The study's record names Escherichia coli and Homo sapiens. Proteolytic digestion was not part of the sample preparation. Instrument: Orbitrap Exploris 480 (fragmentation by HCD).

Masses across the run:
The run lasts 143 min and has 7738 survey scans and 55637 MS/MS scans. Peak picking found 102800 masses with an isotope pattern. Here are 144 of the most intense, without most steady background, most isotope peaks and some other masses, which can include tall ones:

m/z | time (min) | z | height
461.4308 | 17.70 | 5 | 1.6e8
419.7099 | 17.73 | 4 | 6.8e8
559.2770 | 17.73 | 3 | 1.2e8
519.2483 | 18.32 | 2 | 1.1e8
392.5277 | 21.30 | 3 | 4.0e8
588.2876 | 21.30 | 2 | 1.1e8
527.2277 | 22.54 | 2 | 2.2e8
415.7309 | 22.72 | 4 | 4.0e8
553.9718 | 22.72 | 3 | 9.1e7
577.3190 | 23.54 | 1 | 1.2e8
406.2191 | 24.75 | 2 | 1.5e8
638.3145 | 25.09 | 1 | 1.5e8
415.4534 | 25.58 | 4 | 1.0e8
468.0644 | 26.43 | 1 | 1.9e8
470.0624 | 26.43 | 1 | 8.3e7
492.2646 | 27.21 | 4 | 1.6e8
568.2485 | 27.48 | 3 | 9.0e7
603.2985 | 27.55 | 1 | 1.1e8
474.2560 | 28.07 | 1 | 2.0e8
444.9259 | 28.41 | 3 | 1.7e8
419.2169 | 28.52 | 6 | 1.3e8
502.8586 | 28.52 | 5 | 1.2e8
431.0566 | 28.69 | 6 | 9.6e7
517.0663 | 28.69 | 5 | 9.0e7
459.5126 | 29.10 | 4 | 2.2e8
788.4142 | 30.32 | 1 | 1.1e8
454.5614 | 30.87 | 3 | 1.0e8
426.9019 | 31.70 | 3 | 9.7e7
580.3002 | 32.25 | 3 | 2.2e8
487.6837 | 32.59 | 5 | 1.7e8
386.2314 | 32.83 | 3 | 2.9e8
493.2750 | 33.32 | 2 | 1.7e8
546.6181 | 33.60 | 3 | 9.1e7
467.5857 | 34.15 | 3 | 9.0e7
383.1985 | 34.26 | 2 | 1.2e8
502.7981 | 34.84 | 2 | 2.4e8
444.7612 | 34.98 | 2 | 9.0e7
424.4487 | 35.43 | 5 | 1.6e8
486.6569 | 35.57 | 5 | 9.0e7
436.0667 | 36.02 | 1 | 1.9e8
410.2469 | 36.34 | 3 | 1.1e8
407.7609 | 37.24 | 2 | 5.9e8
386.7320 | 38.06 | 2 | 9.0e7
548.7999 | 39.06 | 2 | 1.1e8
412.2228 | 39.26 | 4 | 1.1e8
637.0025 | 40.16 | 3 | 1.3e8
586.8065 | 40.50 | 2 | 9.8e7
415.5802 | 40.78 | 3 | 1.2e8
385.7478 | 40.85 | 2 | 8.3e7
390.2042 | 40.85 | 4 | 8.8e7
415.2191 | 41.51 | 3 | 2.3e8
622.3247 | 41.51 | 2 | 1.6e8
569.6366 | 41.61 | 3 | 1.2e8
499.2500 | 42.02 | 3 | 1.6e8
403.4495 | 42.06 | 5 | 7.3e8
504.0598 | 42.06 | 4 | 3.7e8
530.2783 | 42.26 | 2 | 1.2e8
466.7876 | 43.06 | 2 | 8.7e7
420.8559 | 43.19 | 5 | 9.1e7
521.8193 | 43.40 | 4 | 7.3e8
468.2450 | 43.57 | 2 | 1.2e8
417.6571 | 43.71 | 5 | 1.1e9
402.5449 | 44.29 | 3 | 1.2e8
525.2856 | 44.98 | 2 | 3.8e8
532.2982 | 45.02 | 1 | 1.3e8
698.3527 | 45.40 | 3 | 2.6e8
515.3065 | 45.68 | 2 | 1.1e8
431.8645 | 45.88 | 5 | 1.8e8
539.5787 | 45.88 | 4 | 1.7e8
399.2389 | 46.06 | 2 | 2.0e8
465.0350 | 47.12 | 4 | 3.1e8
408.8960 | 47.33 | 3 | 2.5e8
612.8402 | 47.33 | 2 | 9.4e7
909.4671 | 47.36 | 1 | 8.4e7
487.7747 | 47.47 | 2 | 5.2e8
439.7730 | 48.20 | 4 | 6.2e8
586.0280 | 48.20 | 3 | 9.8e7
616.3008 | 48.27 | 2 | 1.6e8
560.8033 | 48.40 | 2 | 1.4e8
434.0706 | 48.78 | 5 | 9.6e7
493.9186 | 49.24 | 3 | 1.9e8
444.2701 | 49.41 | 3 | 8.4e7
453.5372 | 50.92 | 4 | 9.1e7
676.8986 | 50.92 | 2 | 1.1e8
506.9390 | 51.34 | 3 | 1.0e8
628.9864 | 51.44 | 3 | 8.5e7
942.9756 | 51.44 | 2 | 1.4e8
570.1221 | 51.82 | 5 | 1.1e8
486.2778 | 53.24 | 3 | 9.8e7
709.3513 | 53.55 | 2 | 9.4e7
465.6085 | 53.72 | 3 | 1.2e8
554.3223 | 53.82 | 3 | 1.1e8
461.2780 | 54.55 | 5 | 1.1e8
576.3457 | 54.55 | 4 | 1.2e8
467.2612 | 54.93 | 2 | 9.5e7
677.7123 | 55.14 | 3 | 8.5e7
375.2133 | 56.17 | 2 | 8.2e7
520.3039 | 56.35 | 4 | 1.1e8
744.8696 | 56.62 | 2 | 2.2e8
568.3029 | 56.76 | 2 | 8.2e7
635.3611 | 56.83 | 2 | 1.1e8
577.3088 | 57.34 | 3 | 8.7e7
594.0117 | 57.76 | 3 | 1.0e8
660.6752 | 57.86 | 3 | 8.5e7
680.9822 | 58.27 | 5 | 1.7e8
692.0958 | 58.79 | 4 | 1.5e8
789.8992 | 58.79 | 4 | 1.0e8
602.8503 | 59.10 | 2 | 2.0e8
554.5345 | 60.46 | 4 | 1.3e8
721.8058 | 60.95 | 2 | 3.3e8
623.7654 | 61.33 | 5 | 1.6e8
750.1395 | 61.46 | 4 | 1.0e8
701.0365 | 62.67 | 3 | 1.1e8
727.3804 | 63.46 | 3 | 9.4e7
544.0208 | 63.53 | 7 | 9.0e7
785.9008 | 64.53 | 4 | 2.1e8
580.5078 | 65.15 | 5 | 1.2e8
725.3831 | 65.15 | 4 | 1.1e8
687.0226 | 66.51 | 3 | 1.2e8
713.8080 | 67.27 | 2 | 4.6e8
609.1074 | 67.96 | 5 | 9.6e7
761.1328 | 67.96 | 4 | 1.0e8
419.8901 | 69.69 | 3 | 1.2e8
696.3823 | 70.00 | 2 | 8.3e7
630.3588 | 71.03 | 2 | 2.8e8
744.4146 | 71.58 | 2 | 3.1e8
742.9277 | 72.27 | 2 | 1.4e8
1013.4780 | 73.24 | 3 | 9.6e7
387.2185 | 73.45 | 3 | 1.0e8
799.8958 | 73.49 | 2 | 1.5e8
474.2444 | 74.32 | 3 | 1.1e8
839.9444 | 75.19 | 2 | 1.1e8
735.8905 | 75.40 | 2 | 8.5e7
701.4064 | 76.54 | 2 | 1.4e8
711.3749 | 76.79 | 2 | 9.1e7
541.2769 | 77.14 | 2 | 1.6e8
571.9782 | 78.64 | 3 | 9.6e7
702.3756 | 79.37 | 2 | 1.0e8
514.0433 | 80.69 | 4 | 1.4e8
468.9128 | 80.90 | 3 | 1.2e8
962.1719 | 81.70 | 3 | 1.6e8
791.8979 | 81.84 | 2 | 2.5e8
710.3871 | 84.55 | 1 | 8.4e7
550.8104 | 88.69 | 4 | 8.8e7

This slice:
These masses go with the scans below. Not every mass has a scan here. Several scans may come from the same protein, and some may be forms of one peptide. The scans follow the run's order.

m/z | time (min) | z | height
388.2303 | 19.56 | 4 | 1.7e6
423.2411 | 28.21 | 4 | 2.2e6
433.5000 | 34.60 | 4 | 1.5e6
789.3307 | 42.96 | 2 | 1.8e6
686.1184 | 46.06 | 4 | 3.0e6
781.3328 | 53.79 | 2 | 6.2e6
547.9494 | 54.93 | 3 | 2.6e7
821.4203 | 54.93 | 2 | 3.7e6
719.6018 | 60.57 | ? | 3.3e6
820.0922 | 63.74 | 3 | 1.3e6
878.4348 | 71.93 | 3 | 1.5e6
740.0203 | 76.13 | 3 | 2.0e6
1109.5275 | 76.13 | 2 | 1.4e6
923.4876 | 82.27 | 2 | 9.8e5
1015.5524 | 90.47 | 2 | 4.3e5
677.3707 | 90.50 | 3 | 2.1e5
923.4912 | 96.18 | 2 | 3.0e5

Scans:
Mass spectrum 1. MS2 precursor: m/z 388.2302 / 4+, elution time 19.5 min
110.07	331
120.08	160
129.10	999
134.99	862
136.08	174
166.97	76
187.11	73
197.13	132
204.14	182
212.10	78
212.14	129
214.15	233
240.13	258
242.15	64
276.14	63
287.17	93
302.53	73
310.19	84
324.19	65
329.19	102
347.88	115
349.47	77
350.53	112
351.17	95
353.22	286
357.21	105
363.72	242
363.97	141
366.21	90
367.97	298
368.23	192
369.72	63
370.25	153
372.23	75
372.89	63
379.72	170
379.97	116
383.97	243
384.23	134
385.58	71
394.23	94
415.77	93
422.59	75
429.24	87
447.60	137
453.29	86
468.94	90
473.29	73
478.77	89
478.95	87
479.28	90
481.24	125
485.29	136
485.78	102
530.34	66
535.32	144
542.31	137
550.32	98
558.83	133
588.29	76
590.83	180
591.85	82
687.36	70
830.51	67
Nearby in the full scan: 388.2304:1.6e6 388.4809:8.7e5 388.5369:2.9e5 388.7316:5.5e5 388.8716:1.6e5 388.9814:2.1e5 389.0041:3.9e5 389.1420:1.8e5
Candidate sequences: {"KQLPNHRVLIM[+15.9949]KG": 0.99}
Protein: Putative protein-lysine deacylase ABHD14B (ABHD14B, Q96IU4)
Fragment matches: 204.14 y2; 351.17 y3; 485.29 y8^2; 542.31 y9^2; 590.83 y10^2; 394.23 y10^3; 370.25 b3; 240.13 b6^3; 187.11 y2-NH3; 287.17 y3-CH4SO; 453.29 y8-CH4SO^2; 120.08 b2-H2O^2; 353.22 b3-NH3; 429.24 b7-NH3^2; 478.77 b8-NH3^2; 535.32 b9-NH3^2; 591.85 b10-NH3^2; 372.23 precursor-CH4SO^4; 383.97 precursor-NH3^4; 110.07 H immonium; 384.23 precursor-NH3^4+i; 479.28 b8-NH3^2+i

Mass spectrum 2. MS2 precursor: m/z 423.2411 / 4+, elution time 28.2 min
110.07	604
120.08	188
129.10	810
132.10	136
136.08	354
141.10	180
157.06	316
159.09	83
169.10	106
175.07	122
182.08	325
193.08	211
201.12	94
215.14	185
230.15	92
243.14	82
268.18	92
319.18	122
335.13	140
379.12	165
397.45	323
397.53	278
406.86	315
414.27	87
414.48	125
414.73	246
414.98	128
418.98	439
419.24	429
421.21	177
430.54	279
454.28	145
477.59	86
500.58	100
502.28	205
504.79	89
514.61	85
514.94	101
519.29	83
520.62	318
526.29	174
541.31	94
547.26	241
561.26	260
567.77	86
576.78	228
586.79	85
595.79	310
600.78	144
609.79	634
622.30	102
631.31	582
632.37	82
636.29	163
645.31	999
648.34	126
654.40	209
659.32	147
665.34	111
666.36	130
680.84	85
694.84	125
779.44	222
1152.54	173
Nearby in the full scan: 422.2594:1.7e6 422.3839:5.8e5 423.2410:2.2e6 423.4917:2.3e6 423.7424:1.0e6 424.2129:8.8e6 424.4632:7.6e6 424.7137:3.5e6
Candidate sequences: {"KRFSYTKFSREKL": 0.99}
Protein: Ubiquitin carboxyl-terminal hydrolase 11 (USP11, P51784)
Fragment matches: 132.10 y1; 632.37 y5; 779.44 y6; 454.28 y7^2; 504.79 y8^2; 477.59 b11^3; 268.18 b2-NH3; 502.28 b4-NH3; 665.34 b5-NH3; 418.98 precursor-NH3^4; 120.08 F immonium; 136.08 Y immonium; 419.24 precursor-NH3^4+i

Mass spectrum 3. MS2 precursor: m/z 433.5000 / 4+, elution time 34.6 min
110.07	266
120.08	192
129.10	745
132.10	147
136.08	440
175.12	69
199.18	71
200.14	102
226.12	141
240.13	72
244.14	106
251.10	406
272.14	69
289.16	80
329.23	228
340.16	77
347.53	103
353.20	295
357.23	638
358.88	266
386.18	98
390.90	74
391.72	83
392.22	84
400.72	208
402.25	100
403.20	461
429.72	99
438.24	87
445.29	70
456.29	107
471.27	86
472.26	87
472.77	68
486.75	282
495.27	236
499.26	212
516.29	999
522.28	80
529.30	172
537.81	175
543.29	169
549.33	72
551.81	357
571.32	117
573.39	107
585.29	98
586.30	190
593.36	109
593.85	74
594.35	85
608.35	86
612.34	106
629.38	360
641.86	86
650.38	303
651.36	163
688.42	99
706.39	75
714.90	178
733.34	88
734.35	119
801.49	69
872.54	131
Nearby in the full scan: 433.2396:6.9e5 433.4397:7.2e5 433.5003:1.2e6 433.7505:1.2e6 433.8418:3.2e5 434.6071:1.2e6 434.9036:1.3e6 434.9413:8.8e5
Candidate sequences: {"HRDLKPQNLLINRN": 0.99}
Protein: Cyclin-dependent kinase 5 (CDK5, Q00535)
Fragment matches: 289.16 y2; 403.20 y3; 516.29 y4; 629.38 y5; 522.28 b4; 650.38 b5; 438.24 b7^2; 495.27 b8^2; 551.81 b9^2; 608.35 b10^2; 272.14 y2-NH3; 386.18 y3-NH3; 499.26 y4-NH3; 612.34 y5-NH3; 486.75 b8-NH3^2; 543.29 b9-NH3^2; 340.16 internal PQN; 110.07 H immonium

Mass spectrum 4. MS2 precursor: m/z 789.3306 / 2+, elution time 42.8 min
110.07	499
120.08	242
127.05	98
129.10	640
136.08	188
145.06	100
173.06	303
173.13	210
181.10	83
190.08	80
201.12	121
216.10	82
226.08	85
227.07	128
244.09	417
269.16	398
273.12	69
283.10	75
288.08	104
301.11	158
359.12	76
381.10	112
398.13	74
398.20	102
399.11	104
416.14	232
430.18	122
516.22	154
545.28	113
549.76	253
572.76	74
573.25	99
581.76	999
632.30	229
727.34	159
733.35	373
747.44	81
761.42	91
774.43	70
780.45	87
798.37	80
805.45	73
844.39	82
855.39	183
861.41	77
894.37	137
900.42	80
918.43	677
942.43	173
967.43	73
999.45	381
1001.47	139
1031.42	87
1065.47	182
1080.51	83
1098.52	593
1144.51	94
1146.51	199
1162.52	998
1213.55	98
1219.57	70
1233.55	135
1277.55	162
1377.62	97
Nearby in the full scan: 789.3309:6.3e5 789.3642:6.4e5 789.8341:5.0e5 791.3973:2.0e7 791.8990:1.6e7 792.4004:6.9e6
Candidate sequences: {"GDQDPM[+15.9949]GQTSFEHL": 0.99}
Protein: Putative protein-lysine deacylase ABHD14B (ABHD14B, Q96IU4)
Fragment matches: 269.16 y2; 398.20 y3; 632.30 y5; 733.35 y6; 861.41 y7; 918.43 y8; 1065.47 y9; 1162.52 y10; 581.76 y10^2; 1277.55 y11; 173.06 b2; 301.11 b3; 416.14 b4; 844.39 y7-NH3; 900.42 y8-H2O; 1001.47 y9-CH4SO; 1098.52 y10-CH4SO; 1144.51 y10-H2O; 549.76 y10-CH4SO^2; 572.76 y10-H2O^2; 573.25 y10-NH3^2; 1213.55 y11-CH4SO; 283.10 b3-H2O; 398.13 b4-H2O; 399.11 b4-NH3; 145.06 a2; 273.12 a3; 216.10 internal DQ-CO; 244.09 internal DQ; 359.12 internal DQD; 430.18 internal PM[+15.9949]GQ; 110.07 H immonium; 120.08 F immonium

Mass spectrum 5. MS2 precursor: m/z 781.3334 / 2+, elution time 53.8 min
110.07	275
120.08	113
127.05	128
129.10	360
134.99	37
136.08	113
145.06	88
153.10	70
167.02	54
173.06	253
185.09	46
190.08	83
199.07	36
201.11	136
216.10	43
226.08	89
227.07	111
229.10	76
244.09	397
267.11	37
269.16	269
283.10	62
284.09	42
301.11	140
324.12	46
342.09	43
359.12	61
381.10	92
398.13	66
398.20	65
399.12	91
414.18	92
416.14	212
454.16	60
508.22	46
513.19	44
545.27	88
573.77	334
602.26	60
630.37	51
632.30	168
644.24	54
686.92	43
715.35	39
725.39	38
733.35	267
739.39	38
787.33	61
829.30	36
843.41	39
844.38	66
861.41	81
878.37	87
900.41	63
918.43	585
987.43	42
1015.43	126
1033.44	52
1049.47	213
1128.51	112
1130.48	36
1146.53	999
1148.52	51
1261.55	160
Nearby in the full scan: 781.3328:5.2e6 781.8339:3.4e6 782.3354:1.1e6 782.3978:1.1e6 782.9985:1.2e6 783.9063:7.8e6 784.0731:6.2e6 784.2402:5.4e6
Relative to scan 4, the neutral mass is about 15.99 Da lighter. Shared peaks include that scan's b3, b4, y2, y3, y5, y6, y7 and y8. Moved by the same mass, divided by the ion's charge: that scan's y9 to 1049.47, y10 to 1146.53, y10^2 to 573.77, y11 to 1261.55.
Candidate sequences: {"GDQDPMGQTSFEHL": 0.99}
Protein: Putative protein-lysine deacylase ABHD14B (ABHD14B, Q96IU4)
Fragment matches: 269.16 y2; 398.20 y3; 545.27 y4; 632.30 y5; 733.35 y6; 861.41 y7; 918.43 y8; 1049.47 y9; 1146.53 y10; 573.77 y10^2; 1261.55 y11; 173.06 b2; 301.11 b3; 416.14 b4; 513.19 b5; 644.24 b6; 715.35 y6-H2O; 843.41 y7-H2O; 844.38 y7-NH3; 1128.51 y10-H2O; 283.10 b3-H2O; 284.09 b3-NH3; 398.13 b4-H2O; 399.12 b4-NH3; 145.06 a2; 201.11 internal PM-CO; 216.10 internal DQ-CO; 229.10 internal PM; 244.09 internal DQ; 267.11 internal EH; 359.12 internal DQD; 414.18 internal FEH; 602.26 internal PMGQTS; 110.07 H immonium; 120.08 F immonium

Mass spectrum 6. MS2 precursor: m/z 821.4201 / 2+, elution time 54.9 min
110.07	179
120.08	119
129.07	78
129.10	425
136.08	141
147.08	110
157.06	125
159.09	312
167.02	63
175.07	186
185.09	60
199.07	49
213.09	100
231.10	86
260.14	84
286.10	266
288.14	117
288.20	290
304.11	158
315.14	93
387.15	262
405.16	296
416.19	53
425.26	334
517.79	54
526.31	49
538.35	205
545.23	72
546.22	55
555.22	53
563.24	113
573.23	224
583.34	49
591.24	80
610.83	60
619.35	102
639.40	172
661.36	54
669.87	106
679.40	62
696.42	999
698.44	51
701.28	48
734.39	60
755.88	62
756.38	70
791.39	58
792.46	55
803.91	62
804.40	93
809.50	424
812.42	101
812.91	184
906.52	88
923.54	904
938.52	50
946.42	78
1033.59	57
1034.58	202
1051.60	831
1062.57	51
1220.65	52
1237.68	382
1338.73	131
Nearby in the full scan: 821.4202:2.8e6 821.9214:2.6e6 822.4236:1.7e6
Candidate sequences: {"SSETWQNLGTLHRL": 0.99}
Protein: Putative protein-lysine deacylase ABHD14B (ABHD14B, Q96IU4)
Fragment matches: 288.20 y2; 425.26 y3; 538.35 y4; 639.40 y5; 696.42 y6; 809.50 y7; 923.54 y8; 1051.60 y9; 526.31 y9^2; 1237.68 y10; 619.35 y10^2; 1338.73 y11; 669.87 y11^2; 734.39 y12^2; 175.07 b2; 304.11 b3; 405.16 b4; 591.24 b5; 946.42 b8; 755.88 b13^2; 679.40 y6-NH3; 906.52 y8-NH3; 1033.59 y9-H2O; 1034.58 y9-NH3; 517.79 y9-NH3^2; 1220.65 y10-NH3; 610.83 y10-NH3^2; 661.36 y11-NH3^2; 157.06 b2-H2O; 286.10 b3-H2O; 387.15 b4-H2O; 573.23 b5-H2O; 147.08 a2; 563.24 a5; 812.42 precursor-H2O^2; 812.91 precursor-NH3^2; 213.09 internal ET-H2O; 231.10 internal ET; 260.14 internal TW-CO; 288.14 internal TW; 315.14 internal WQ; 416.19 internal TWQ; 545.23 internal ETWQ; 110.07 H immonium; 159.09 W immonium; 756.38 b13^2+i

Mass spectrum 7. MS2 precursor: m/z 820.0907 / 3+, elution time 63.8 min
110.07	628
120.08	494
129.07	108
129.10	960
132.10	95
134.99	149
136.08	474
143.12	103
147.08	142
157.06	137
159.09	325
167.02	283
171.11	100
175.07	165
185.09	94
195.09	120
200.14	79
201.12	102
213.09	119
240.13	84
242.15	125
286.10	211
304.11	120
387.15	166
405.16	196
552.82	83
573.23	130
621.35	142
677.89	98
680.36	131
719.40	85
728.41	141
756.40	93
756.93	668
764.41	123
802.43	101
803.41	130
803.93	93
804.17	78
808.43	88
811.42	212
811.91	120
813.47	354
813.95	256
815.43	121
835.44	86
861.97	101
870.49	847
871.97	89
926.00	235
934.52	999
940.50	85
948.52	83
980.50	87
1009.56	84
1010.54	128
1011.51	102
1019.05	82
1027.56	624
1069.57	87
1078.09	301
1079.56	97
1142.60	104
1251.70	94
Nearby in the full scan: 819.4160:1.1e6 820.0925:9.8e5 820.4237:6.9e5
Compared with scan 6, this peptide measures about 816.42 Da heavier. Shared peaks include that scan's b2, b3 and b4. Shifted by that mass, divided by the ion's charge: that scan's y9^2 to 934.52 (y17^2 here), y10^2 to 1027.56 (y18^2 here), y11^2 to 1078.09 (y19^2 here), y12^2 to 1142.60 (y20^2 here).
Candidate sequences: {"SSETWQNLGTLHRLAQAGYRAV": 0.99}
Protein: Putative protein-lysine deacylase ABHD14B (ABHD14B, Q96IU4)
Fragment matches: 764.41 y7; 835.44 y8; 948.52 y9; 552.82 y10^2; 621.35 y11^2; 677.89 y12^2; 728.41 y13^2; 756.93 y14^2; 813.47 y15^2; 870.49 y16^2; 934.52 y17^2; 1027.56 y18^2; 1078.09 y19^2; 1142.60 y20^2; 175.07 b2; 304.11 b3; 405.16 b4; 171.11 y2-H2O; 719.40 y13-H2O^2; 861.97 y16-NH3^2; 926.00 y17-NH3^2; 1019.05 y18-NH3^2; 1069.57 y19-NH3^2; 157.06 b2-H2O; 286.10 b3-H2O; 387.15 b4-H2O; 573.23 b5-H2O; 803.41 b14-H2O^2; 147.08 a2; 129.07 internal AG; 110.07 H immonium; 136.08 Y immonium; 159.09 W immonium

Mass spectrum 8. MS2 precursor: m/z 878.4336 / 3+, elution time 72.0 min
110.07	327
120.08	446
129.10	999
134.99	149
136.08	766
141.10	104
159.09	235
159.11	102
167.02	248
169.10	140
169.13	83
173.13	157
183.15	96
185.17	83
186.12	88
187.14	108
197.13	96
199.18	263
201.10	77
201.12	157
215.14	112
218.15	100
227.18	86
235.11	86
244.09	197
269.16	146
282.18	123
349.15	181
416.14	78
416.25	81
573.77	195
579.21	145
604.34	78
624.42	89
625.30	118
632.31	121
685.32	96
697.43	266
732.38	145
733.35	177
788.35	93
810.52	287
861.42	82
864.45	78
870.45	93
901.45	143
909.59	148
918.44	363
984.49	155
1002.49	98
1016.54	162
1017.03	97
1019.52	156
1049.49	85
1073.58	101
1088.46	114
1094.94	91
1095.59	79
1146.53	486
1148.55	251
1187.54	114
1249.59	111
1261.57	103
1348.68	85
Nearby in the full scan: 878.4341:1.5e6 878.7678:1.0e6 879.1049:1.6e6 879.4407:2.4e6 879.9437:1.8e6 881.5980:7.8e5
Against scan 5, the neutral mass is about 1071.63 Da heavier. The peaks in common include that scan's y5, y6, y7, y8, y9, y10, y10^2 and y11.
Candidate sequences: {"SVKTPALIVYGDQDPMGQTSFEHL": 0.99}
Protein: Putative protein-lysine deacylase ABHD14B (ABHD14B, Q96IU4)
Fragment matches: 269.16 y2; 632.31 y5; 733.35 y6; 861.42 y7; 918.44 y8; 1049.49 y9; 1146.53 y10; 573.77 y10^2; 1261.57 y11; 416.25 b4; 697.43 b7; 810.52 b8; 909.59 b9; 169.10 b2-H2O; 159.11 a2; 282.18 internal PAL; 110.07 H immonium; 120.08 F immonium; 136.08 Y immonium

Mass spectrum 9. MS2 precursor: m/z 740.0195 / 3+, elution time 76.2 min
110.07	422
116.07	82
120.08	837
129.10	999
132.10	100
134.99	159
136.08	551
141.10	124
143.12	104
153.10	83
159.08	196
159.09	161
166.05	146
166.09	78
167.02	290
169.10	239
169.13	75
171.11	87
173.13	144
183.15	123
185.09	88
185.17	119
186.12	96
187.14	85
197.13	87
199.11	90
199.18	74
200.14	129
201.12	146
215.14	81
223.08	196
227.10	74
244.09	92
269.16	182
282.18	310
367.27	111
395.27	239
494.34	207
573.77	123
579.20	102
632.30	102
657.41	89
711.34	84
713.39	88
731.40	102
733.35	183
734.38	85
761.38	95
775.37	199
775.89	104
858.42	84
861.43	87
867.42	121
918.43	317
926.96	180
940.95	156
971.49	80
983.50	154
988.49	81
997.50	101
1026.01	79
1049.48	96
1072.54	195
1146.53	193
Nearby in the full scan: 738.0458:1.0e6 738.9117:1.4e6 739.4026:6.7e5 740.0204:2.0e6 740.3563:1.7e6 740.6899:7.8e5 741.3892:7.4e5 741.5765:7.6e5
Compared with scan 8, this peptide measures about 415.24 Da lighter. Shared peaks include that scan's y2, y5, y6, y8, y9, y10 and y10^2. Moved by the same mass: scan 8's b7 to 282.18 (b3 here), b8 to 395.27 (b4 here).
Candidate sequences: {"PALIVYGDQDPMGQTSFEHL": 0.99}
Protein: Putative protein-lysine deacylase ABHD14B (ABHD14B, Q96IU4)
Fragment matches: 132.10 y1; 269.16 y2; 632.30 y5; 733.35 y6; 918.43 y8; 1049.48 y9; 1146.53 y10; 573.77 y10^2; 169.10 b2; 282.18 b3; 395.27 b4; 494.34 b5; 1072.54 b10; 141.10 a2; 367.27 a4; 244.09 internal DQ; 110.07 H immonium; 120.08 F immonium; 136.08 Y immonium

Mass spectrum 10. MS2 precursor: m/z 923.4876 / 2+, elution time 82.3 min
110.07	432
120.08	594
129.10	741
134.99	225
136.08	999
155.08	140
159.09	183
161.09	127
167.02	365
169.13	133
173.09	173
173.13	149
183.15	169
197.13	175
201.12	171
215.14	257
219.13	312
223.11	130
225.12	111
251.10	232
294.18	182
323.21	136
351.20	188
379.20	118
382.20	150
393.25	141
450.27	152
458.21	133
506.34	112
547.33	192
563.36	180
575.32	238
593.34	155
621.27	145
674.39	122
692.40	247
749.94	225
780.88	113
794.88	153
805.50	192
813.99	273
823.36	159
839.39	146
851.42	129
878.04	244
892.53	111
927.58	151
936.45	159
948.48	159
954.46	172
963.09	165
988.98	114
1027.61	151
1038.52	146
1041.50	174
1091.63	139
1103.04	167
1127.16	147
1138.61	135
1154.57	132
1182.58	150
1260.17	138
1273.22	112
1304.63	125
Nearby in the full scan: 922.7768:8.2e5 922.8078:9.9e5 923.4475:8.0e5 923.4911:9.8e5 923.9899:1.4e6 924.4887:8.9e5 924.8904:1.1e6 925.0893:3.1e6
Candidate sequences: {"ELGPPVVISPSLSGMYSL": 0.90}
Protein: Putative protein-lysine deacylase ABHD14B (ABHD14B, Q96IU4)
Fragment matches: 219.13 y2; 382.20 y3; 954.46 y9; 1041.50 y10; 1154.57 y11; 692.40 b7; 892.53 b9; 201.12 y2-H2O; 839.39 y8-H2O; 936.45 y9-H2O; 225.12 b2-H2O; 379.20 b4-H2O; 575.32 b6-H2O; 674.39 b7-H2O; 215.14 a2; 294.18 internal PPV; 351.20 internal GPPV; 393.25 internal PPVV; 136.08 Y immonium

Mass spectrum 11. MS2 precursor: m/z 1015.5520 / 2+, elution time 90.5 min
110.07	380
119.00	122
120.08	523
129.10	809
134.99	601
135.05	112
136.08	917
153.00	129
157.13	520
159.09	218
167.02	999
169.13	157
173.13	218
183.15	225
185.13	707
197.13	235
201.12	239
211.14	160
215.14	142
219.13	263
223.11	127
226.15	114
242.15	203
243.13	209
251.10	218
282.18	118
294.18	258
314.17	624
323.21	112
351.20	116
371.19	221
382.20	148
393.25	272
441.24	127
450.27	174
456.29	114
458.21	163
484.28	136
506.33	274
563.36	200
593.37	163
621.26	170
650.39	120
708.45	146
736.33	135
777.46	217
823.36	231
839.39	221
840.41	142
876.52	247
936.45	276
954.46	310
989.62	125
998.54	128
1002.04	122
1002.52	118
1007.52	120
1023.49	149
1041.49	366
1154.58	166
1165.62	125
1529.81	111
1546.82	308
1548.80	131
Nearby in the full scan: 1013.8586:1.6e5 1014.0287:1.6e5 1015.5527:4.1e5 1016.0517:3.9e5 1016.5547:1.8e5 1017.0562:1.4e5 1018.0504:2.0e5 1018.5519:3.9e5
Compared with scan 10, the neutral mass is about 184.13 Da heavier. The peaks in common include scan 10's y2, y3, y9, y10 and y11. Shifted by that mass: that scan's b7 to 876.52 (b9 here).
Candidate sequences: {"ALELGPPVVISPSLSGMYSL": 0.90}
Protein: Putative protein-lysine deacylase ABHD14B (ABHD14B, Q96IU4)
Fragment matches: 219.13 y2; 382.20 y3; 954.46 y9; 1041.49 y10; 1154.58 y11; 1546.82 y15; 185.13 b2; 314.17 b3; 484.28 b5; 777.46 b8; 876.52 b9; 201.12 y2-H2O; 839.39 y8-H2O; 936.45 y9-H2O; 1023.49 y10-H2O; 157.13 a2; 294.18 internal PPV; 351.20 internal GPPV; 393.25 internal PPVV; 506.33 internal PPVVI; 136.08 Y immonium

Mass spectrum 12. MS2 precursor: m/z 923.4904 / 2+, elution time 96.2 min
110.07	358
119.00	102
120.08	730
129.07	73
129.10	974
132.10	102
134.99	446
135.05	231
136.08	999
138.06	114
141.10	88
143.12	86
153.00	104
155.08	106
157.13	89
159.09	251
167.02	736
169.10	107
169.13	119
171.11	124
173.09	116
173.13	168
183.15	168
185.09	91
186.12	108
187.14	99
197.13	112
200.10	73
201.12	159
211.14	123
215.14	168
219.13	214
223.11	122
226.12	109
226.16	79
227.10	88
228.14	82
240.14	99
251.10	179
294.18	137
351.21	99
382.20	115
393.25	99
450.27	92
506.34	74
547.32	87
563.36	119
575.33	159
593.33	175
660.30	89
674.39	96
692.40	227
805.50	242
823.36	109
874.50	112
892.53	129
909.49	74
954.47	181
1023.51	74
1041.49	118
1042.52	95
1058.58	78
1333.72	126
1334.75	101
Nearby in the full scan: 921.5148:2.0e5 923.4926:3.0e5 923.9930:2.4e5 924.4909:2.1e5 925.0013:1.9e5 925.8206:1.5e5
Same precursor as scan 10, but 14 min later. Shared peaks include that scan's b7, b9, y2, y3, y9 and y10.
Candidate sequences: {"ELGPPVVISPSLSGMYSL": 0.90}
Protein: Putative protein-lysine deacylase ABHD14B (ABHD14B, Q96IU4)
Fragment matches: 132.10 y1; 219.13 y2; 382.20 y3; 954.47 y9; 1041.49 y10; 593.33 b6; 692.40 b7; 805.50 b8; 892.53 b9; 1333.72 b14; 201.12 y2-H2O; 575.33 b6-H2O; 674.39 b7-H2O; 874.50 b9-H2O; 1058.58 b11-H2O; 215.14 a2; 294.18 internal PPV; 351.21 internal GPPV; 393.25 internal PPVV; 506.34 internal PPVVI; 136.08 Y immonium

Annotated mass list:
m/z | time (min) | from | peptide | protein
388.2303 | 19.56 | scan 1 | KQLPNHRVLIM[+15.9949]KG | ABHD14B
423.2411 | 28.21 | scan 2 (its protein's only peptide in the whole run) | KRFSYTKFSREKL | USP11 (rests on one peptide)
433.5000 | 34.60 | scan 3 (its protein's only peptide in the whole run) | HRDLKPQNLLINRN | CDK5 (rests on one peptide)
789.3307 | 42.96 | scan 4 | GDQDPM[+15.9949]GQTSFEHL | ABHD14B
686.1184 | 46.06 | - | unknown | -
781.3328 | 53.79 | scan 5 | GDQDPMGQTSFEHL | ABHD14B
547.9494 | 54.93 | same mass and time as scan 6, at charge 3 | SSETWQNLGTLHRL | ABHD14B
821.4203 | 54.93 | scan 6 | SSETWQNLGTLHRL | ABHD14B
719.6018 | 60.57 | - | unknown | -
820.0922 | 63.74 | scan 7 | SSETWQNLGTLHRLAQAGYRAV | ABHD14B
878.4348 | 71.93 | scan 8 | SVKTPALIVYGDQDPMGQTSFEHL | ABHD14B
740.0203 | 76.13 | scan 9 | PALIVYGDQDPMGQTSFEHL | ABHD14B
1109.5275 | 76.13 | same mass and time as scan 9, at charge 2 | PALIVYGDQDPMGQTSFEHL | ABHD14B
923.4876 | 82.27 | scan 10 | ELGPPVVISPSLSGMYSL | ABHD14B
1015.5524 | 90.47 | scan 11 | ALELGPPVVISPSLSGMYSL | ABHD14B
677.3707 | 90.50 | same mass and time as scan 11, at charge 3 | ALELGPPVVISPSLSGMYSL | ABHD14B
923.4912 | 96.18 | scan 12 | ELGPPVVISPSLSGMYSL | ABHD14B

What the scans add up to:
- Scans 1, 4, 5, 6, 7, 8, 9, 10, 11 and 12: 8 peptides of Putative protein-lysine deacylase ABHD14B (ABHD14B, Q96IU4). These scans cover residues 44-65, 99-118 and 149-185 of its 210 residues.